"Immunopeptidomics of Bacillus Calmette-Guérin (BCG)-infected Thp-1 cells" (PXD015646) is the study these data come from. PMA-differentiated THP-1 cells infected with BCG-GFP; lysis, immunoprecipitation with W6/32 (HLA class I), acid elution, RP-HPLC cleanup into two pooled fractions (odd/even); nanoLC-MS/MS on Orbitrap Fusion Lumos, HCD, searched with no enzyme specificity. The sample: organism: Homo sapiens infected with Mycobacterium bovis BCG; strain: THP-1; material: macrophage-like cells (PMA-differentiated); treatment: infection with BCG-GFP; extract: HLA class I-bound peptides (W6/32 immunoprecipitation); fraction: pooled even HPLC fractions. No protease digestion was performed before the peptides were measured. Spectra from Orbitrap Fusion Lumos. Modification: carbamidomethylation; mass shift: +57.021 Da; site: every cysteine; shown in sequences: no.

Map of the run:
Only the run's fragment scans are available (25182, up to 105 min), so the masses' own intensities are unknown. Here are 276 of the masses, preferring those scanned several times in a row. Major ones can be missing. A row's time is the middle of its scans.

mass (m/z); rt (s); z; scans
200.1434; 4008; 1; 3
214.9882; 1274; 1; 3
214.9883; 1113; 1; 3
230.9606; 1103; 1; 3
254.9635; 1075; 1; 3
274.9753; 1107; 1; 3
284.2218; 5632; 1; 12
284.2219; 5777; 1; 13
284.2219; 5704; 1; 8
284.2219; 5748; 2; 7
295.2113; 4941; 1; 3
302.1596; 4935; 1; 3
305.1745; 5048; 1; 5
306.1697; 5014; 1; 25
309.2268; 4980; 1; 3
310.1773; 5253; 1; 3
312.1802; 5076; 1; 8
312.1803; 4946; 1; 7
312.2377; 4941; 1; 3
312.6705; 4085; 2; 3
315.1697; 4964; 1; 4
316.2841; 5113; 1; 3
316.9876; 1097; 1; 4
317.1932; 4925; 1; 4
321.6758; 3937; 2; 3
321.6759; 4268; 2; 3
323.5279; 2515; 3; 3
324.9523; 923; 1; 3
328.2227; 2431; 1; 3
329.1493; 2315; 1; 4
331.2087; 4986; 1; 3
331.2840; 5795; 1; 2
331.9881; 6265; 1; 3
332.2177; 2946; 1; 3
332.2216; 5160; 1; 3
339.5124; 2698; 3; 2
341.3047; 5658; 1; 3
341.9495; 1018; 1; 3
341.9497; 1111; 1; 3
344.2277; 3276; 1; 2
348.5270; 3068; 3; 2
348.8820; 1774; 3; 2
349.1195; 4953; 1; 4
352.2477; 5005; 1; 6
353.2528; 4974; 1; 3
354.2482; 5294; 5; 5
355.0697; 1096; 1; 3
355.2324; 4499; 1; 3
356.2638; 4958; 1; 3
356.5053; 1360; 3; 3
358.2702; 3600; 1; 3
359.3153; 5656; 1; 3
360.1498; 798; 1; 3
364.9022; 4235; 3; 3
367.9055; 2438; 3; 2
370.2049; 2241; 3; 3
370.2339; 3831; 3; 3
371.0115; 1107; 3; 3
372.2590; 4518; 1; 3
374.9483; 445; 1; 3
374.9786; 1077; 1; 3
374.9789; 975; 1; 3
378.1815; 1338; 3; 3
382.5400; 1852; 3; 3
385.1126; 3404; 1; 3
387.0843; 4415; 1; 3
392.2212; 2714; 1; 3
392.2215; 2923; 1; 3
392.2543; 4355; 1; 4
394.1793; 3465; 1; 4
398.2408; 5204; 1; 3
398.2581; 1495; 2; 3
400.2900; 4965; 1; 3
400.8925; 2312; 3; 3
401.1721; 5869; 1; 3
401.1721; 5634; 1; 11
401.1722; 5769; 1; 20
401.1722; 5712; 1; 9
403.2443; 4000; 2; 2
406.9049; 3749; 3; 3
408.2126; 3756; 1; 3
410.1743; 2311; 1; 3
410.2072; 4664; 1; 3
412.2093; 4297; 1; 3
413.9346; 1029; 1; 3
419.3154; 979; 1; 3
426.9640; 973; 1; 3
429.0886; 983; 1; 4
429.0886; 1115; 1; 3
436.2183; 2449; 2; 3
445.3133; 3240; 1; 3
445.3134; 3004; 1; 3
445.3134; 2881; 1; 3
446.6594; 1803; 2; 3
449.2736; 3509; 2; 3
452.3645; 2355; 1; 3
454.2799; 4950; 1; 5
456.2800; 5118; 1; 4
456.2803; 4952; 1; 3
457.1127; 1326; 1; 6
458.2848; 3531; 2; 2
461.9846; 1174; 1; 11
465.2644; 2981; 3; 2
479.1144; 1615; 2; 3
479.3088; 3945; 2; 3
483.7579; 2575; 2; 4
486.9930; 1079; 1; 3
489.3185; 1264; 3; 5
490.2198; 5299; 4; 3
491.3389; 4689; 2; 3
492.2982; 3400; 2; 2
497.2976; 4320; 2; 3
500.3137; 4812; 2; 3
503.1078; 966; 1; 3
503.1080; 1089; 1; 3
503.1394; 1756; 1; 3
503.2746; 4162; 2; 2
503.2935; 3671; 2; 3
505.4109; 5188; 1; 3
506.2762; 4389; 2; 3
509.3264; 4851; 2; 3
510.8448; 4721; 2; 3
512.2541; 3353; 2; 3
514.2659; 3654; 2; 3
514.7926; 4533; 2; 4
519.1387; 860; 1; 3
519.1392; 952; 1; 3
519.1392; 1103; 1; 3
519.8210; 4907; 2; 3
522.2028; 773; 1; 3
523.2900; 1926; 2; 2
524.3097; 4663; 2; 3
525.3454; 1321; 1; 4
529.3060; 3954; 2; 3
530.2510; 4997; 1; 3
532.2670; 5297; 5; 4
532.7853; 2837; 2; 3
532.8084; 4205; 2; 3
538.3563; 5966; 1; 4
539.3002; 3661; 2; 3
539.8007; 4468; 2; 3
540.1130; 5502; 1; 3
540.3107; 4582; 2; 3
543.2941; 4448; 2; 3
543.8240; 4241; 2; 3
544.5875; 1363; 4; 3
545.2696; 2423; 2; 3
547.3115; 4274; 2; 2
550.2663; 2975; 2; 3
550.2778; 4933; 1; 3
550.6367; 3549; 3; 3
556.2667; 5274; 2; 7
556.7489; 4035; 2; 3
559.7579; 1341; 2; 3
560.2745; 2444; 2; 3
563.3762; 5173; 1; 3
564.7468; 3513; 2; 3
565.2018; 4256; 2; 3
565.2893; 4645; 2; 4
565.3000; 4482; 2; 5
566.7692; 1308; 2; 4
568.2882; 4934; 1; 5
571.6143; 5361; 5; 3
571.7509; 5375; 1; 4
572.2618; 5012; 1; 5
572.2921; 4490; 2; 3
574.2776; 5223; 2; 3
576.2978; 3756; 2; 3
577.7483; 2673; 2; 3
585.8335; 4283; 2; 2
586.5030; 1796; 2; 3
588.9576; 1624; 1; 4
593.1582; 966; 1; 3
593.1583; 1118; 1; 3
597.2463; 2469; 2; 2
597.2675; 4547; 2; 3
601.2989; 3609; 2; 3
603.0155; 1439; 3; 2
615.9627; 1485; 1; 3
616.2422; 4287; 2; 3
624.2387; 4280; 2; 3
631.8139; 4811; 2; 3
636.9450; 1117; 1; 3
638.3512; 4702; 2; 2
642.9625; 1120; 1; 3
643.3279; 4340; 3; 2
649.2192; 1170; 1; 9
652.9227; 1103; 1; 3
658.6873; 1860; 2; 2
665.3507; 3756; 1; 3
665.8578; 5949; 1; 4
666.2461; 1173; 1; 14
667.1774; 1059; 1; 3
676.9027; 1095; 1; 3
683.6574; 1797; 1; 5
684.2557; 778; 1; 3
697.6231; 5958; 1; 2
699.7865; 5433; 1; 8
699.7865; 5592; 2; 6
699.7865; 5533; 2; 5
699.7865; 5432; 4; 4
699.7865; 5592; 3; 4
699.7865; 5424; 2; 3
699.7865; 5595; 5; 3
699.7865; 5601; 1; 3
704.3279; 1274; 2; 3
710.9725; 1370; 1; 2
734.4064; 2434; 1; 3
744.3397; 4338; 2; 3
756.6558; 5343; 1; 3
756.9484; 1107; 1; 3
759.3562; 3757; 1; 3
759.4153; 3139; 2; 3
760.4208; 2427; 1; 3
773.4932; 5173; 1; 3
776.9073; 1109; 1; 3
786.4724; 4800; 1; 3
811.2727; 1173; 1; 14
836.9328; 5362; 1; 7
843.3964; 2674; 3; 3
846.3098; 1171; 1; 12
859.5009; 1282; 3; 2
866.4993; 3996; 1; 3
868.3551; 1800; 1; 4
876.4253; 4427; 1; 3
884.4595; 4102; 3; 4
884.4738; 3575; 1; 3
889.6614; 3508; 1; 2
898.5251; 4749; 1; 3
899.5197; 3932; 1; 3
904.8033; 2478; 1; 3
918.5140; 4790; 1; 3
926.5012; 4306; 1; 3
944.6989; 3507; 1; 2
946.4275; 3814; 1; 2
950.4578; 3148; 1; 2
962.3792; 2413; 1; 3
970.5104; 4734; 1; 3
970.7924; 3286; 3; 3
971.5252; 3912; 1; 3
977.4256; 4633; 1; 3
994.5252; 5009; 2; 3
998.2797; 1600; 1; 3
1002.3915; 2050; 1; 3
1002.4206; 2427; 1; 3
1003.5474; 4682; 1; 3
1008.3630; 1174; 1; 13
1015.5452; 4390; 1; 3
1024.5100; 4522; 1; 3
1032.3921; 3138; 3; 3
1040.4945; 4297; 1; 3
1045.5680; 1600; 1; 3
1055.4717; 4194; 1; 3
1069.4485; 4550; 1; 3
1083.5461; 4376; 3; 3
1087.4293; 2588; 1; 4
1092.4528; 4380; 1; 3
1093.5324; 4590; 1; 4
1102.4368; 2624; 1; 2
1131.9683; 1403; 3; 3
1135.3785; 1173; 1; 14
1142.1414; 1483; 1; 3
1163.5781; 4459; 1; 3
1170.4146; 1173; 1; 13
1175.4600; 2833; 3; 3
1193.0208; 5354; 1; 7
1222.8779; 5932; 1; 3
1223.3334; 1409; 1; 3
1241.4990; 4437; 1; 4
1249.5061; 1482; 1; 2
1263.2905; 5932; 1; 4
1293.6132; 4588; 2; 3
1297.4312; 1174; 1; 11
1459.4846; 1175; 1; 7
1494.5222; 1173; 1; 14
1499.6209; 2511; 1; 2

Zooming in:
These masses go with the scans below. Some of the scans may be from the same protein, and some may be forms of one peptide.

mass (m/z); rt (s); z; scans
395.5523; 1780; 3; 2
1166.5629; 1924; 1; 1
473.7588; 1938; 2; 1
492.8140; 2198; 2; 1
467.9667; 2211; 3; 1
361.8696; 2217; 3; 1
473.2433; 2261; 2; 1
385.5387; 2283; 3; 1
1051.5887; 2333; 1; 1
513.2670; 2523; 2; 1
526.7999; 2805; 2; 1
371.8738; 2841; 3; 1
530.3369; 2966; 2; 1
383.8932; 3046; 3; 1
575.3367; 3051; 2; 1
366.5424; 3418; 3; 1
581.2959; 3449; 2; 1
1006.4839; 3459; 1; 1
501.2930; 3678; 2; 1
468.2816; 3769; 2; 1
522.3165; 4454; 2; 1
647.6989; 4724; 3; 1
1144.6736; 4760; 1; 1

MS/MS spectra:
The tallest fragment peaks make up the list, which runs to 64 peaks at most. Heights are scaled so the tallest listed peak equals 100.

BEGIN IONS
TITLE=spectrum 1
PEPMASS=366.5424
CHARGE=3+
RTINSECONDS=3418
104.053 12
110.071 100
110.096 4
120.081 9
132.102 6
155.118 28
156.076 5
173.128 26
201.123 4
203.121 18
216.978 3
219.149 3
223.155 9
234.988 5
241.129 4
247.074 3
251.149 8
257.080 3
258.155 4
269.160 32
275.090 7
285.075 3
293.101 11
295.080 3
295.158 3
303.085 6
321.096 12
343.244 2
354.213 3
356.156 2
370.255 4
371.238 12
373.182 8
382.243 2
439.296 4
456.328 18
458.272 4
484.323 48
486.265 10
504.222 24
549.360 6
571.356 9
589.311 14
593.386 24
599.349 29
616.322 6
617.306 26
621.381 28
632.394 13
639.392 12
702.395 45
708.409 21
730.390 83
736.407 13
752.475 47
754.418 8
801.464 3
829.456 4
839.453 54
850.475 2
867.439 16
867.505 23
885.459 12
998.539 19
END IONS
Top hit: VMDTRILHI
Match confidence: high
Other possibilities: none
Explained peaks: 132.10 y1 +I, 269.16 y2 +H, 382.24 y3 +L, 752.48 y6 +TRI, 867.51 y7 +D, 998.54 y8 +M, 829.46 b7, 251.15 y2-H2O, 850.48 y7-NH3, 203.12 a2, 801.46 a7, 371.24 internal-TRI, 373.18 internal-DTR, 484.32 internal-TRIL, 486.27 internal-DTRI, 504.22 internal-MDTR, 104.05 M immonium, 110.07 H immonium

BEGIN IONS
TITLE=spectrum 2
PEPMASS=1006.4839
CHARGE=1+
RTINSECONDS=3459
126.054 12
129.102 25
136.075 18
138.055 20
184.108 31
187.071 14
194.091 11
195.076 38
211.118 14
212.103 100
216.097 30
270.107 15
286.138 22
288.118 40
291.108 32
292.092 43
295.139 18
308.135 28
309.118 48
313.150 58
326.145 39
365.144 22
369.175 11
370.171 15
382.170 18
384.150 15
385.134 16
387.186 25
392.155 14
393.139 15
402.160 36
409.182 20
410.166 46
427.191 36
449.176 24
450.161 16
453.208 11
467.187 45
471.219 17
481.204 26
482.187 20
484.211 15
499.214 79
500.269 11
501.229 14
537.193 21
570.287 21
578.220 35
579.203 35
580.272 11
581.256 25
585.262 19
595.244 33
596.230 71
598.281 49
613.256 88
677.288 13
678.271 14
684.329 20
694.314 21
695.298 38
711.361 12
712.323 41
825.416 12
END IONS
Top hit: NPNTGEVLY
Match confidence: high
Other possibilities: none
Explained peaks: 212.10 b2 +NP, 326.15 b3 +N, 427.19 b4 +T, 484.21 b5 +G, 613.26 b6 +E, 712.32 b7 +V, 825.42 b8 +L, 409.18 b4-H2O, 410.17 b4-NH3, 467.19 b5-NH3, 595.24 b6-H2O, 596.23 b6-NH3, 694.31 b7-H2O, 695.30 b7-NH3, 184.11 a2, 585.26 a6, 684.33 a7, 270.11 internal-TGE-H2O, 286.14 internal-GEV, 288.12 internal-TGE, 295.14 internal-PNT-H2O, 313.15 internal-PNT, 370.17 internal-PNTG, 387.19 internal-TGEV, 402.16 internal-NTGE, 499.21 internal-PNTGE, 598.28 internal-PNTGEV, 136.08 Y immonium

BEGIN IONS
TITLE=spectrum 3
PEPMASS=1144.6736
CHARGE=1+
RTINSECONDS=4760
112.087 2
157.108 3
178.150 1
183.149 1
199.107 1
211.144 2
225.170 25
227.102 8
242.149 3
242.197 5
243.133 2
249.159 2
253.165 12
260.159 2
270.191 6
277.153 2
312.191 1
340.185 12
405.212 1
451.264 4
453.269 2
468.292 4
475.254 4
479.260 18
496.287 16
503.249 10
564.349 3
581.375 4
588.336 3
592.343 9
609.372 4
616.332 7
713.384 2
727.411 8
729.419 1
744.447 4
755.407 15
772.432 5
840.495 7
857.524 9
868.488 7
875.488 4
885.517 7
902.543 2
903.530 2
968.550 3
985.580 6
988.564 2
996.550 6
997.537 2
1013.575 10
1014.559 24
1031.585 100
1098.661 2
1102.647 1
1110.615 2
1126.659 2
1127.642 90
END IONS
Top hit: unidentified

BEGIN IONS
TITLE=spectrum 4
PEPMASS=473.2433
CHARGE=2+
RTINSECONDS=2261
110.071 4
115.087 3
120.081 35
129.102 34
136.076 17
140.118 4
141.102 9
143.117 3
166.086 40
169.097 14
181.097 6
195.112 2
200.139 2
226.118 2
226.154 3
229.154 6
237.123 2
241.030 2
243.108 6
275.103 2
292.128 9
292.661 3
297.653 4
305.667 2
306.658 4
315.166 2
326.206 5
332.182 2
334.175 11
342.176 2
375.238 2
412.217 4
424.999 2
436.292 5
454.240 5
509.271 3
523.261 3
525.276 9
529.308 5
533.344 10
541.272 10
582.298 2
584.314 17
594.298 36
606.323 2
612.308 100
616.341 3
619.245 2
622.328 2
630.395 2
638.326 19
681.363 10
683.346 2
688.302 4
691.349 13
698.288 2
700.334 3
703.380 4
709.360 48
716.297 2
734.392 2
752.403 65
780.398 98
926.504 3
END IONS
Top hit: AGVGQQAPAF
Match confidence: medium
Other possibilities: none
Explained peaks: 166.09 y1 +F, 237.12 y2 +A, 334.18 y3 +P, 541.27 b6, 612.31 b7 +A, 709.36 b8 +P, 780.40 b9 +A, 523.26 b6-H2O, 594.30 b7-H2O, 691.35 b8-H2O, 200.14 a3, 584.31 a7, 681.36 a8, 752.40 a9, 141.10 internal-AP-CO, 169.10 internal-AP, 342.18 internal-GVGQ, 120.08 F immonium

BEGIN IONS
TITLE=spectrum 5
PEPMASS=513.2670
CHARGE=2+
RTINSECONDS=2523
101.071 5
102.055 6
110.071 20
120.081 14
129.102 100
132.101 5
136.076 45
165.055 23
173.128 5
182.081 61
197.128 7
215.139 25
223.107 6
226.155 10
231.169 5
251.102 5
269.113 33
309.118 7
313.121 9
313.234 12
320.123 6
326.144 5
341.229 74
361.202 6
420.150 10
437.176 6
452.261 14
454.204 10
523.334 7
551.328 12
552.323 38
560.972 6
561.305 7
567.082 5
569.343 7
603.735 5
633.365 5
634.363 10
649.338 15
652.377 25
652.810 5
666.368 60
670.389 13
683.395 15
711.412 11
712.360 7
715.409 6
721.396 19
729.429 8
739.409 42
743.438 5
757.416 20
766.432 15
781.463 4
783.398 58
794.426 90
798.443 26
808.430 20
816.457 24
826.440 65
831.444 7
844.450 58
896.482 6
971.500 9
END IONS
Top hit: ELARVTSSY
Match confidence: high
Other possibilities: none
Explained peaks: 182.08 y1 +Y, 269.11 y2 +S, 712.36 y6, 783.40 y7 +A, 896.48 y8 +L, 569.34 b5, 670.39 b6 +T, 757.42 b7 +S, 844.45 b8 +S, 251.10 y2-H2O, 452.26 b4-H2O, 551.33 b5-H2O, 652.38 b6-H2O, 739.41 b7-H2O, 826.44 b8-H2O, 102.06 a1, 215.14 a2, 729.43 a7, 816.46 a8, 136.08 Y immonium
Another precursor seems to contribute: RAIPNNQVL, 2+, precursor 512.80. Ions: 132.10 y1, 231.17 y2, 341.23 b3, 552.32 b5, 666.37 b6, 794.43 b7

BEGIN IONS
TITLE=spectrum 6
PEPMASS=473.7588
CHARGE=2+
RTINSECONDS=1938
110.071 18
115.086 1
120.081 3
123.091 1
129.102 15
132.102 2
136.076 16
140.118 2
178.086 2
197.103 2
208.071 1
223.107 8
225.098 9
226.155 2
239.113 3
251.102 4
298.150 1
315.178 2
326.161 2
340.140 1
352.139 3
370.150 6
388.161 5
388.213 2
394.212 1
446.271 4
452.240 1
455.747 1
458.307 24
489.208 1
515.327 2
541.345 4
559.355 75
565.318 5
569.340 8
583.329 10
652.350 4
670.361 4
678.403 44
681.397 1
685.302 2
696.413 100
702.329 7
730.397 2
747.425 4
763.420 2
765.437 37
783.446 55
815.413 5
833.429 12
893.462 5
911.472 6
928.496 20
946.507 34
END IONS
Top hit: YSHTGRII
Match confidence: high
Other possibilities: none
Explained peaks: 132.10 y1 +I, 458.31 y4 +GRI, 559.36 y5 +T, 696.41 y6 +H, 783.45 y7 +S, 251.10 b2 +YS, 388.16 b3 +H, 489.21 b4 +T, 702.33 b6 +GR, 815.41 b7 +I, 541.35 y5-H2O, 678.40 y6-H2O, 765.44 y7-H2O, 370.15 b3-H2O, 685.30 b6-NH3, 223.11 a2, 946.51 p, 197.10 internal-SH-CO, 225.10 internal-SH, 239.11 internal-HT, 315.18 internal-TGR, 110.07 H immonium, 136.08 Y immonium

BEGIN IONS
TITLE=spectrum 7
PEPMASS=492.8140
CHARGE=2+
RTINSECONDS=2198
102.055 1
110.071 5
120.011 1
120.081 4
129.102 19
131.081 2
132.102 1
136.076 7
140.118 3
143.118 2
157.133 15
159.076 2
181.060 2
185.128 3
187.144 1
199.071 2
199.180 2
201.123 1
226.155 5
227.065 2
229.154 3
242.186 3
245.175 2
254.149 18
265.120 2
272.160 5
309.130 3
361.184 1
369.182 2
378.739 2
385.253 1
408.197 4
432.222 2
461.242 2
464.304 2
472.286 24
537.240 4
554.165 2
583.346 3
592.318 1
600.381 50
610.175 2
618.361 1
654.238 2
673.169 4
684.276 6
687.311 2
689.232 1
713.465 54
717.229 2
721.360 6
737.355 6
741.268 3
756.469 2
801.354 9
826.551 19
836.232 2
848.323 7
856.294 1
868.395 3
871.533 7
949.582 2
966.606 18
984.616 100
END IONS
Top hit: GTILKSRPL
Match confidence: high
Other possibilities: none
Explained peaks: 132.10 y1 +L, 229.15 y2 +P, 385.25 y3 +R, 472.29 y4 +S, 713.47 y6 +LK, 826.55 y7 +I, 464.30 y8(2+) +T, 159.08 b2 +GT, 272.16 b3 +I, 756.47 b7, 378.74 b7(2+), 254.15 b3-H2O, 583.35 b6-NH3, 131.08 a2, 984.62 p

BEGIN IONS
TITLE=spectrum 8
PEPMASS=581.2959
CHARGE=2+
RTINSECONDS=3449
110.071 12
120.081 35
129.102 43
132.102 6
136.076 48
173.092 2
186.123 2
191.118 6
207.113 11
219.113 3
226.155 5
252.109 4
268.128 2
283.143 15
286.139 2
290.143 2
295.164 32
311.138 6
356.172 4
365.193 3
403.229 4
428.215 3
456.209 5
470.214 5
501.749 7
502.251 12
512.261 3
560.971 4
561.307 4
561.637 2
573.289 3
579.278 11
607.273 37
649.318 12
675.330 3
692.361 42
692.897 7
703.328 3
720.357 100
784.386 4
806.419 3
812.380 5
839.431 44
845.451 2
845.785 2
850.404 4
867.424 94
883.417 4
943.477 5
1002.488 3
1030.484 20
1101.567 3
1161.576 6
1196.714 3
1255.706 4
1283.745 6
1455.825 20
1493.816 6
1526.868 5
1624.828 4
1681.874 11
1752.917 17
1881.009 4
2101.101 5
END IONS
Top hit: FAHNHLFYL
Match confidence: high
Other possibilities: none
Explained peaks: 132.10 y1 +L, 295.16 y2 +Y, 806.42 y6, 943.48 y7 +H, 219.11 b2 +FA, 356.17 b3 +H, 470.21 b4 +N, 607.27 b5 +H, 720.36 b6 +L, 867.42 b7 +F, 1030.48 b8 +Y, 703.33 b6-NH3, 850.40 b7-NH3, 191.12 a2, 579.28 a5, 692.36 a6, 839.43 a7, 1002.49 a8, 1161.58 p, 252.11 internal-HN, 283.14 internal-FY-CO, 311.14 internal-FY, 365.19 internal-NHL, 502.25 internal-HNHL, 512.26 internal-NHLF, 110.07 H immonium, 120.08 F immonium, 136.08 Y immonium

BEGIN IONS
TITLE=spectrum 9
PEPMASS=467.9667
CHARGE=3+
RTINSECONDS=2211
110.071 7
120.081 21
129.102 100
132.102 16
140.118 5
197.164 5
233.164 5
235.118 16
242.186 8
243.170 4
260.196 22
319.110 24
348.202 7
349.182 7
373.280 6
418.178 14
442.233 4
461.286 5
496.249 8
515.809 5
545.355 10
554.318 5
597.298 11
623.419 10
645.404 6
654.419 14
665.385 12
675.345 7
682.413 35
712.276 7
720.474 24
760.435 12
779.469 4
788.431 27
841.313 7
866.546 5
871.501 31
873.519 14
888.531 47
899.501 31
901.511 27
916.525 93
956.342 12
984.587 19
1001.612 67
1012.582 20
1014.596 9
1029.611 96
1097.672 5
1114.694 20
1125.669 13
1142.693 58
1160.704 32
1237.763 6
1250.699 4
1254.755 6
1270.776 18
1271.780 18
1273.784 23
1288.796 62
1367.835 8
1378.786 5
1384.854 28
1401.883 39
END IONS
Top hit: KLFRHPHIIKL
Match confidence: high
Other possibilities: none
Explained peaks: 132.10 y1 +L, 260.20 y2 +K, 373.28 y3 +I, 623.42 y5 +HI, 720.47 y6 +P, 1160.70 y9 +FRH, 1273.78 y10 +L, 242.19 b2 +KL, 545.36 b4 +FR, 682.41 b5 +H, 779.47 b6 +P, 916.53 b7 +H, 1029.61 b8 +I, 1142.69 b9 +I, 1270.78 b10 +K, 243.17 y2-NH3, 665.39 b5-NH3, 899.50 b7-NH3, 1012.58 b8-NH3, 1125.67 b9-NH3, 654.42 a5, 888.53 a7, 1001.61 a8, 1114.69 a9, 1401.88 p, 235.12 internal-HP, 348.20 internal-PHI, 461.29 internal-PHII, 554.32 internal-LFRH, 110.07 H immonium, 120.08 F immonium, 1271.78 b10+i

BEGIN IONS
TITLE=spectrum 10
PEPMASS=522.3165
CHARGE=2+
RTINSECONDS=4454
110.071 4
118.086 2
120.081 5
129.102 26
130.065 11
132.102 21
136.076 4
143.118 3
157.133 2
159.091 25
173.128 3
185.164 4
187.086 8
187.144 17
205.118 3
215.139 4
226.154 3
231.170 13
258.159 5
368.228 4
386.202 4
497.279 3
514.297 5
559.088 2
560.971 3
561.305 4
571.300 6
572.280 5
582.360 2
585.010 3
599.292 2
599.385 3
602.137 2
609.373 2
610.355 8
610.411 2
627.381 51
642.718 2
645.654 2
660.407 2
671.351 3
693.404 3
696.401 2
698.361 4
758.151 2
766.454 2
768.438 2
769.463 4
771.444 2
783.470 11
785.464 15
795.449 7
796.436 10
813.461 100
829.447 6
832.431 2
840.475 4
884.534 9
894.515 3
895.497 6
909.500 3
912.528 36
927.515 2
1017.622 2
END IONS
Top hit: KLTNGIWVL
Match confidence: high
Other possibilities: none
Explained peaks: 132.10 y1 +L, 231.17 y2 +V, 514.30 b5, 627.38 b6 +I, 813.46 b7 +W, 912.53 b8 +V, 609.37 b6-H2O, 610.36 b6-NH3, 795.45 b7-H2O, 796.44 b7-NH3, 894.52 b8-H2O, 895.50 b8-NH3, 599.39 a6, 785.46 a7, 884.53 a8, 187.14 internal-LT-CO, 215.14 internal-LT, 386.20 internal-LTNG, 159.09 W immonium

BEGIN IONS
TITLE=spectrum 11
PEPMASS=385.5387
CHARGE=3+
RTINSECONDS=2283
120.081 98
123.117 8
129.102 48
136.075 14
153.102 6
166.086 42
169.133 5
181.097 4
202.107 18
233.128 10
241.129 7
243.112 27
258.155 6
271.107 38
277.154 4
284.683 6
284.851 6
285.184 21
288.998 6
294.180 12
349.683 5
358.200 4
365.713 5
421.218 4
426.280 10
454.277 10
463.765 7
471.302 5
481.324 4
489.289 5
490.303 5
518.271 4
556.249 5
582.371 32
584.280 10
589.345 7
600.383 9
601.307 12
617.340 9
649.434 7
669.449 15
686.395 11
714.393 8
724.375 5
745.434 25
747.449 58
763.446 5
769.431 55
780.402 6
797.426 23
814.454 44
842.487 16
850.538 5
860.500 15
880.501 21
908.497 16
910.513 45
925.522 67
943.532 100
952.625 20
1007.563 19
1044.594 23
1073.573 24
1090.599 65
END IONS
Top hit: M[+15.9949]PYTRPVKF
Match confidence: high
Other possibilities: none
Explained peaks: 166.09 y1 +F, 294.18 y2 +K, 490.30 y4 +PV, 747.45 y6 +TR, 910.51 y7 +Y, 1007.56 y8 +P, 277.15 y2-NH3, 365.71 y6-NH3(2+), 181.10 b2-CH4SO, 601.31 b5-CH4SO, 797.43 b7-CH4SO, 925.52 b8-CH4SO, 421.22 internal-YTR, 454.28 internal-TRPV, 481.32 internal-RPVK, 518.27 internal-PYTR, 714.39 internal-PYTRPV, 120.08 F immonium, 136.08 Y immonium

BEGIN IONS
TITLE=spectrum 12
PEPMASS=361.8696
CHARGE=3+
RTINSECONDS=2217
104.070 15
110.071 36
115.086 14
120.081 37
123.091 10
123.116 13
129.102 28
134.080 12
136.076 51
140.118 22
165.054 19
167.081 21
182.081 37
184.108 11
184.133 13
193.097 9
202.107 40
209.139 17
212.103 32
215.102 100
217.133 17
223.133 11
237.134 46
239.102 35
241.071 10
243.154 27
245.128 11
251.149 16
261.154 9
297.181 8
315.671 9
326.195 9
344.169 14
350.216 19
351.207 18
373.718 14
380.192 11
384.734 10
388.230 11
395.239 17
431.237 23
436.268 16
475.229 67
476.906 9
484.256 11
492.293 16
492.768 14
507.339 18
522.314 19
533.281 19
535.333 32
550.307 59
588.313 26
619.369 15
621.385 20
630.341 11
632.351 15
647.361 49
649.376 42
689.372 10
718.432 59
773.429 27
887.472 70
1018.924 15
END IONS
Top hit: VPNGKIHVGY
Match confidence: high
Other possibilities: none
Explained peaks: 182.08 y1 +Y, 239.10 y2 +G, 475.23 y4 +HV, 588.31 y5 +I, 773.43 y7 +GK, 887.47 y8 +N, 492.77 y9(2+) +P, 373.72 b7(2+), 484.26 y9-NH3(2+), 350.22 internal-IHV, 436.27 internal-GKIH, 647.36 internal-PNGKIH, 110.07 H immonium, 136.08 Y immonium

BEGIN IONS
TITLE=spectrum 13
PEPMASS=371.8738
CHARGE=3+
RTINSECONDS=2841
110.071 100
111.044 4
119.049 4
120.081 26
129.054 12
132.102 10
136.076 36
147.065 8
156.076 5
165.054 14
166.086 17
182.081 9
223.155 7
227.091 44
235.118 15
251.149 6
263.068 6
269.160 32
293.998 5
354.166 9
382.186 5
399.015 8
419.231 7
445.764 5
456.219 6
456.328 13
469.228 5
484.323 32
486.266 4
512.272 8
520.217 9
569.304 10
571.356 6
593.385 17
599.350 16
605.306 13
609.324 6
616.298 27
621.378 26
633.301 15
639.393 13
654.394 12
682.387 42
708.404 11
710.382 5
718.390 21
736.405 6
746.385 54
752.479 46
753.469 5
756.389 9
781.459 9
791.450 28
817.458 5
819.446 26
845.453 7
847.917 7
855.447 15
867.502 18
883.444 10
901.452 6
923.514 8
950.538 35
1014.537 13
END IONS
Against scan 1, this peptide measures about 15.99 Da heavier. Recurring here: that scan's y1, y2, y6 and y7. Moved by the same mass: that scan's b7 to 845.45, y8 to 1014.54.
Top hit: VM[+15.9949]DTRILHI
Match confidence: high
Other possibilities: none
Explained peaks: 132.10 y1 +I, 269.16 y2 +H, 752.48 y6, 867.50 y7 +D, 1014.54 y8 +M[+15.9949], 845.45 b7, 251.15 y2-H2O, 950.54 y8-CH4SO, 781.46 b7-CH4SO, 817.46 a7, 484.32 internal-TRIL, 486.27 internal-DTRI, 520.22 internal-M[+15.9949]DTR, 110.07 H immonium

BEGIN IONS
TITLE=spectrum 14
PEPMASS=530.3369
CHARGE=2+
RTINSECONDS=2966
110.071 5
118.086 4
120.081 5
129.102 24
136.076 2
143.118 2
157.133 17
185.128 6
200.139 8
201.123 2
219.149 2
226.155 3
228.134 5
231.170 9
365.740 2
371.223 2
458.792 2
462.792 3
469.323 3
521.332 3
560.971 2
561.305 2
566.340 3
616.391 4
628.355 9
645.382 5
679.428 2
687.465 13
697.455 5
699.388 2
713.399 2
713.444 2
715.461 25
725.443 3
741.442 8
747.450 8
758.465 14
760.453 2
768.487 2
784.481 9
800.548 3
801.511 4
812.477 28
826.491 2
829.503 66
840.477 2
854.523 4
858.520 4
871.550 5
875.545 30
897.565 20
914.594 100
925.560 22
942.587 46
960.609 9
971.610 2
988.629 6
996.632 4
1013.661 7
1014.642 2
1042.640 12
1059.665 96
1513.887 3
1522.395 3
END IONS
Top hit: ALKRFVNLV
Match confidence: high
Other possibilities: none
Explained peaks: 118.09 y1 +V, 231.17 y2 +L, 747.45 y6, 875.55 y7 +K, 988.63 y8 +L, 185.13 b2 +AL, 469.32 b4 +KR, 616.39 b5 +F, 715.46 b6 +V, 829.50 b7 +N, 942.59 b8 +L, 858.52 y7-NH3, 971.61 y8-NH3, 697.46 b6-H2O, 812.48 b7-NH3, 925.56 b8-NH3, 462.79 b8-H2O(2+), 157.13 a2, 687.47 a6, 801.51 a7, 914.59 a8, 521.33 p-H2O(2+), 1059.67 p, 200.14 internal-NL-CO, 228.13 internal-NL, 120.08 F immonium

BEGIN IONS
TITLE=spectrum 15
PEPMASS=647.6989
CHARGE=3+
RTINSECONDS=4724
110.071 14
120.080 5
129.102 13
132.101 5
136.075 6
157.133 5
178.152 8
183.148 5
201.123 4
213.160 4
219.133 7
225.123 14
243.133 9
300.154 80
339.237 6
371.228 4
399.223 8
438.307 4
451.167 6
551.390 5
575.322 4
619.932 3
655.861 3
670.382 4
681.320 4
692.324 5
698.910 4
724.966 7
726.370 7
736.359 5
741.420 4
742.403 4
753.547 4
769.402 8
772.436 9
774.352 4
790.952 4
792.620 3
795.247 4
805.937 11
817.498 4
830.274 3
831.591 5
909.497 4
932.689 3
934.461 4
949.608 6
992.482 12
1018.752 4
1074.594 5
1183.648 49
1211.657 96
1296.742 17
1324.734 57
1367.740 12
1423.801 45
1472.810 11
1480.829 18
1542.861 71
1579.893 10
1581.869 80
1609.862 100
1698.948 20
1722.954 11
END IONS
Top hit: [+42.0106]-SIGVPIKVLHEAEGHIVT
Match confidence: fairly high
Other possibilities: none
Explained peaks: 219.13 y2 +VT, 726.37 y7, 992.48 y9 +HE, 1542.86 y14, 1698.95 y16 +GV, 243.13 b2 +[+42.0106]-SI, 300.15 b3 +G, 399.22 b4 +V, 949.61 b9, 1472.81 b14, 1609.86 b15 +H, 1722.95 b16 +I, 201.12 y2-H2O, 225.12 b2-H2O, 371.23 a4, 1581.87 a15, 339.24 internal-PIK, 438.31 internal-VPIK, 551.39 internal-PIKVL, 110.07 H immonium

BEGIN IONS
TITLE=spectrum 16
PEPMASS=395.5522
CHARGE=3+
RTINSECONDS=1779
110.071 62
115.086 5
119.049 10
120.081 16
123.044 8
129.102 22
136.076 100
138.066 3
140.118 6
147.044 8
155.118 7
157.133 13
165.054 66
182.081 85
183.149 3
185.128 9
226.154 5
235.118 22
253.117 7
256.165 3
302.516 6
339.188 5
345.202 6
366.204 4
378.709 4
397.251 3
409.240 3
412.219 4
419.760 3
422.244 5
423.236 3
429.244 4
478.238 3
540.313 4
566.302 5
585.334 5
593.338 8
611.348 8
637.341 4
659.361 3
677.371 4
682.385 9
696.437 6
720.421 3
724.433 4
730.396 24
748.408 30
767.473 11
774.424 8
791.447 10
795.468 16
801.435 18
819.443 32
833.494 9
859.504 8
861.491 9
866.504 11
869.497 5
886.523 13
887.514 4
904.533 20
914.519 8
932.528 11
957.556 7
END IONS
Top hit: HPKDAKALAAY
Match confidence: high
Other possibilities: none
Explained peaks: 182.08 y1 +Y, 253.12 y2 +A, 235.12 b2 +HP, 478.24 b4 +KD, 677.37 b6 +AK, 339.19 b6(2+), 748.41 b7 +A, 861.49 b8 +L, 932.53 b9 +A, 345.20 b3-H2O, 659.36 b6-H2O, 730.40 b7-H2O, 422.24 b8-H2O(2+), 914.52 b9-H2O, 833.49 a8, 904.53 a9, 157.13 internal-AL-CO, 185.13 internal-AL, 226.15 internal-PK, 256.17 internal-ALA, 412.22 internal-PKDA, 540.31 internal-PKDAK, 611.35 internal-PKDAKA, 110.07 H immonium, 136.08 Y immonium

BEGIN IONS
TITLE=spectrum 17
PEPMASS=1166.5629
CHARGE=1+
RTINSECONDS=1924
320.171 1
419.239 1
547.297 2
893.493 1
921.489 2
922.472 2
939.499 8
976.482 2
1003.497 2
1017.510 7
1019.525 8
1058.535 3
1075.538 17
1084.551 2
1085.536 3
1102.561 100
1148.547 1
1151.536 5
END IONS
Top hit: M[+15.9949]PRVQTQQY
Match confidence: fairly high
Other possibilities: none
Explained peaks: 922.47 y7, 1019.53 y8 +P, 921.49 b8-CH4SO, 1102.56 p-CH4SO, 1148.55 p-H2O

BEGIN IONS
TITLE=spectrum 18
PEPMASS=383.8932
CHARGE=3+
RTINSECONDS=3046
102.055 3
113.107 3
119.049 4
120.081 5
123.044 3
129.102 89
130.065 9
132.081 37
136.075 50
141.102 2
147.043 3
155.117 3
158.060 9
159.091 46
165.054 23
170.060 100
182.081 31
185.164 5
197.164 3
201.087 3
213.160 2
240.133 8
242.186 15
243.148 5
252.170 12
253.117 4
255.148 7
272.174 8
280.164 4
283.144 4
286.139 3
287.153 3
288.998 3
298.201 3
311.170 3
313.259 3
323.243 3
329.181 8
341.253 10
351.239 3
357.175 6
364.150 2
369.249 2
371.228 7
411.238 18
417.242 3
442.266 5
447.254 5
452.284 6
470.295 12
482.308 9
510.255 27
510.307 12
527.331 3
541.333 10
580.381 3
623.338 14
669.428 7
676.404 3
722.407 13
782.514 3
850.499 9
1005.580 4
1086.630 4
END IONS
Top hit: WLKVIKEAY
Match confidence: high
Other possibilities: none
Explained peaks: 182.08 y1 +Y, 253.12 y2 +A, 510.26 y4 +KE, 623.34 y5 +I, 722.41 y6 +V, 850.50 y7 +K, 527.33 b4, 364.15 y3-H2O, 417.24 y7-NH3(2+), 411.24 b3-NH3, 510.31 b4-NH3, 272.17 a2, 311.17 internal-KEA-H2O, 329.18 internal-KEA, 341.25 internal-LKV, 371.23 internal-IKE, 442.27 internal-IKEA, 470.30 internal-VIKE, 102.06 E immonium, 136.08 Y immonium, 159.09 W immonium

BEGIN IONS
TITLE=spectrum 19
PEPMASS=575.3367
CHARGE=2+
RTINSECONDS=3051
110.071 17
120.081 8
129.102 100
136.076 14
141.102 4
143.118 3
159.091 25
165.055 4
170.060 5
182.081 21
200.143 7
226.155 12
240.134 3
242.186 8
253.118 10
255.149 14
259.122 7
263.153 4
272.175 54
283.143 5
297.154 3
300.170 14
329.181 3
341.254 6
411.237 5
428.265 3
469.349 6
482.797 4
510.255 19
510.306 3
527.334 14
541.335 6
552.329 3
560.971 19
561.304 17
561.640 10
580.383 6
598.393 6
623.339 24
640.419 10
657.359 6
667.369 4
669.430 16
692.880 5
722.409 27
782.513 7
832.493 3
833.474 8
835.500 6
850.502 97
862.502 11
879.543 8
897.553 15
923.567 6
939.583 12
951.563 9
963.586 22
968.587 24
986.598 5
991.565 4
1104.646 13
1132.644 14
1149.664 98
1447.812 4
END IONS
The same neutral mass as scan 18, at another charge and at about the same time. Shared peaks include scan 18's b4, y1, y2, y4, y5, y6 and y7.
Top hit: WLKVIKEAY
Match confidence: high
Other possibilities: none
Explained peaks: 182.08 y1 +Y, 253.12 y2 +A, 510.26 y4 +KE, 623.34 y5 +I, 722.41 y6 +V, 850.50 y7 +K, 963.59 y8 +L, 300.17 b2 +WL, 428.27 b3 +K, 527.33 b4 +V, 640.42 b5 +I, 897.55 b7 +KE, 968.59 b8 +A, 832.49 y7-H2O, 833.47 y7-NH3, 411.24 b3-NH3, 510.31 b4-NH3, 879.54 b7-H2O, 951.56 b8-NH3, 272.18 a2, 1149.66 p, 242.19 internal-LK, 329.18 internal-KEA, 341.25 internal-LKV, 469.35 internal-KVIK, 136.08 Y immonium, 159.09 W immonium

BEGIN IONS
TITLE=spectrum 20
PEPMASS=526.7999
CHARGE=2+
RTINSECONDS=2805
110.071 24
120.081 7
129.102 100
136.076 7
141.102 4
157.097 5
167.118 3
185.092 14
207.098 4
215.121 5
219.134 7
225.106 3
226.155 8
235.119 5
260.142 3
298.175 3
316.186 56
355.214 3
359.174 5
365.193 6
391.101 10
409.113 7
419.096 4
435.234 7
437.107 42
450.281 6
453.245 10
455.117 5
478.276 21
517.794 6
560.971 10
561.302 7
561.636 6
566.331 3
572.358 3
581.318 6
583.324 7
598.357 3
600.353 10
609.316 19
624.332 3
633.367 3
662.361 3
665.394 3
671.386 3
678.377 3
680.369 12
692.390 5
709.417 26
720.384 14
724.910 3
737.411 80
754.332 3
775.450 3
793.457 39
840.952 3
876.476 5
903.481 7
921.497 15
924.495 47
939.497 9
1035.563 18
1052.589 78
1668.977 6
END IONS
Top hit: KMLNIHPSL
Match confidence: high
Other possibilities: none
Explained peaks: 219.13 y2 +SL, 316.19 y3 +P, 453.25 y4 +H, 566.33 y5 +I, 680.37 y6 +N, 793.46 y7 +L, 924.50 y8 +M, 260.14 b2 +KM, 600.35 b5 +LNI, 737.41 b6 +H, 921.50 b8 +PS, 298.18 y3-H2O, 435.23 y4-H2O, 662.36 y6-H2O, 775.45 y7-H2O, 355.21 b3-H2O, 583.32 b5-NH3, 720.38 b6-NH3, 903.48 b8-H2O, 572.36 a5, 709.42 a6, 517.79 p-H2O(2+), 1052.59 p, 157.10 internal-PS-CO, 185.09 internal-PS, 235.12 internal-HP, 359.17 internal-MLN, 365.19 internal-NIH, 478.28 internal-LNIH, 110.07 H immonium

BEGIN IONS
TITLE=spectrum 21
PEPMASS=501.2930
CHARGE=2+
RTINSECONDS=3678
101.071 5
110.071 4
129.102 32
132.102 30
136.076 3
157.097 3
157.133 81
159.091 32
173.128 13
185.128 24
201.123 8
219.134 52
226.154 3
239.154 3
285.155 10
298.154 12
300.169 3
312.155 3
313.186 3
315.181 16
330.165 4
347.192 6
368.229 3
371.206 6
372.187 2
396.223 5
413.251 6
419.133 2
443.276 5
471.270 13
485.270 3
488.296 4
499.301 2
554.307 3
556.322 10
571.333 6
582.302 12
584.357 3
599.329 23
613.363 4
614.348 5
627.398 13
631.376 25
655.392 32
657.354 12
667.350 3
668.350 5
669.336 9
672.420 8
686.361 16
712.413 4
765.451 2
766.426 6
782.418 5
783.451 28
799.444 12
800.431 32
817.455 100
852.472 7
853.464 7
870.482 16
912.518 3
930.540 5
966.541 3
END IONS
Top hit: ALWKGVQSL
Match confidence: high
Other possibilities: none
Explained peaks: 132.10 y1 +L, 219.13 y2 +S, 347.19 y3 +Q, 631.38 y6 +KGV, 817.46 y7 +W, 930.54 y8 +L, 185.13 b2 +AL, 371.21 b3 +W, 499.30 b4 +K, 556.32 b5 +G, 655.39 b6 +V, 783.45 b7 +Q, 870.48 b8 +S, 201.12 y2-H2O, 330.17 y3-NH3, 485.27 y5-H2O, 613.36 y6-H2O, 614.35 y6-NH3, 799.44 y7-H2O, 800.43 y7-NH3, 766.43 b7-NH3, 852.47 b8-H2O, 157.13 a2, 627.40 a6, 129.10 internal-GV-CO, 157.10 internal-GV, 285.16 internal-GVQ, 300.17 internal-LW, 315.18 internal-WK, 372.19 internal-GVQS, 413.25 internal-KGVQ, 471.27 internal-WKGV, 101.07 Q immonium, 159.09 W immonium

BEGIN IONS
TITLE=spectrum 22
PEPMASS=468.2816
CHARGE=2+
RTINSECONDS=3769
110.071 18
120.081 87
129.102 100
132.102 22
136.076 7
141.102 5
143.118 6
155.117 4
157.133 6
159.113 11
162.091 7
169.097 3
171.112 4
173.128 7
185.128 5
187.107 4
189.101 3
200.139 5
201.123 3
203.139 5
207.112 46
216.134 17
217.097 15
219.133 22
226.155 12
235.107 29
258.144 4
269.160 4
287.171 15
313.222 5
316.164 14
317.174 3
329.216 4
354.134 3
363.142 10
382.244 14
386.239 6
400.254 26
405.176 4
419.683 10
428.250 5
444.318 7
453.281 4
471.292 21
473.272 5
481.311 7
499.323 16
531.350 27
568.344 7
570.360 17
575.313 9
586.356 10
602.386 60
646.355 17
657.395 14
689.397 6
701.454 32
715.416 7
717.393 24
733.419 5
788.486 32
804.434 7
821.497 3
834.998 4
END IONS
Top hit: FSVASKLAL
Match confidence: high
Other possibilities: none
Explained peaks: 132.10 y1 +L, 203.14 y2 +A, 444.32 y4 +KL, 531.35 y5 +S, 602.39 y6 +A, 701.45 y7 +V, 788.49 y8 +S, 235.11 b2 +FS, 733.42 b7, 185.13 y2-H2O, 217.10 b2-H2O, 316.16 b3-H2O, 715.42 b7-H2O, 207.11 a2, 143.12 internal-VA-CO, 159.11 internal-SV-CO, 169.10 internal-SV-H2O, 171.11 internal-VA, 187.11 internal-SV, 216.13 internal-SK, 258.14 internal-SVA, 269.16 internal-ASK-H2O, 287.17 internal-ASK, 313.22 internal-KLA, 329.22 internal-SKL, 386.24 internal-VASK, 400.25 internal-ASKL, 120.08 F immonium

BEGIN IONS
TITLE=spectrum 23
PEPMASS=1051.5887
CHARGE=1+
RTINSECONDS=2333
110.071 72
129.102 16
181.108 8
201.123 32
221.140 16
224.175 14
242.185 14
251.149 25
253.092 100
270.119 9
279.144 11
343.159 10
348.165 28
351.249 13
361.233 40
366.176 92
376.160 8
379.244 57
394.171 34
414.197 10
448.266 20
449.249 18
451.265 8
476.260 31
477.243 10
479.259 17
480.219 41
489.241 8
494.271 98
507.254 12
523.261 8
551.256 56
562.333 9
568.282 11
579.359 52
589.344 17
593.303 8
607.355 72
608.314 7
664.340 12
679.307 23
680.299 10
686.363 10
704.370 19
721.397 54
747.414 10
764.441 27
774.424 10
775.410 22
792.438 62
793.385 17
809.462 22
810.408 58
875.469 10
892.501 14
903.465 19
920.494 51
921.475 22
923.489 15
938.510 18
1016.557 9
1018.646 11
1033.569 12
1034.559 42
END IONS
Top hit: KLHDINAQL
Match confidence: high
Other possibilities: none
Explained peaks: 810.41 y7, 923.49 y8 +L, 242.19 b2 +KL, 379.24 b3 +H, 494.27 b4 +D, 607.36 b5 +I, 721.40 b6 +N, 792.44 b7 +A, 920.49 b8 +Q, 793.39 y7-NH3, 476.26 b4-H2O, 477.24 b4-NH3, 589.34 b5-H2O, 704.37 b6-NH3, 774.42 b7-H2O, 775.41 b7-NH3, 903.47 b8-NH3, 351.25 a3, 579.36 a5, 764.44 a7, 892.50 a8, 1033.57 p-H2O, 1034.56 p-NH3, 251.15 internal-LH, 253.09 internal-HD, 343.16 internal-DIN, 366.18 internal-LHD, 414.20 internal-DINA, 479.26 internal-LHDI, 480.22 internal-HDIN, 110.07 H immonium

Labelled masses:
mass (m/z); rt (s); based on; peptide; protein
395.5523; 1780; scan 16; HPKDAKALAAY; TPCN1
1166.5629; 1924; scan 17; M[+15.9949]PRVQTQQY; SEC31A
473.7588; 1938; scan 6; YSHTGRII; ERGIC1
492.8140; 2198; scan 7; GTILKSRPL; PSPC1
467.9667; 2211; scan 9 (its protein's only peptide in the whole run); KLFRHPHIIKL; PRKAA1 (or a close relative) (rests on one peptide)
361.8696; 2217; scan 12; VPNGKIHVGY; MYO9B
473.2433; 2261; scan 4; AGVGQQAPAF (uncertain); -
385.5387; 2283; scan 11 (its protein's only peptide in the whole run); M[+15.9949]PYTRPVKF; WDR44 (rests on one peptide)
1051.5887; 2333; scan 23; KLHDINAQL; AP1B1
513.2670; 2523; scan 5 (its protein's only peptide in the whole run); ELARVTSSY; MAMLD1 (rests on one peptide)
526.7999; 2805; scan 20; KMLNIHPSL; GART
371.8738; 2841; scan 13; VM[+15.9949]DTRILHI; ATF6
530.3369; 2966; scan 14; ALKRFVNLV; SNX8
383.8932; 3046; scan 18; WLKVIKEAY; AFAP1
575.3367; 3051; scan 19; WLKVIKEAY; AFAP1
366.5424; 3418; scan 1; VMDTRILHI; ATF6
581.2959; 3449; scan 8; FAHNHLFYL; TPCN1
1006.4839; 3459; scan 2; NPNTGEVLY; SEC31A
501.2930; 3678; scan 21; ALWKGVQSL; ITGAX
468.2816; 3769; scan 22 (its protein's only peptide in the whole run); FSVASKLAL; ZNF672 (rests on one peptide)
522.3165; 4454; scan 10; KLTNGIWVL; AP1B1
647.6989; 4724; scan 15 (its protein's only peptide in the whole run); [+42.0106]-SIGVPIKVLHEAEGHIVT; SNRPD3 (rests on one peptide)
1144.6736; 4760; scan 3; unlabelled; -

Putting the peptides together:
- Scans 2 and 17: 2 peptides of Protein transport protein Sec31A (SEC31A, O94979, Homo sapiens). These scans cover residues 289-297 and 823-831 of its 1220 residues.
- Scans 8 and 16: 2 peptides of Two pore channel protein 1 (TPCN1, Q9ULQ1, Homo sapiens). These scans cover residues 90-100 and 102-110 of its 816 residues.
- Scans 10 and 23: 2 peptides of AP-1 complex subunit beta-1 (AP1B1, Q10567, Homo sapiens). These scans cover residues 147-155 and 901-909 of its 949 residues.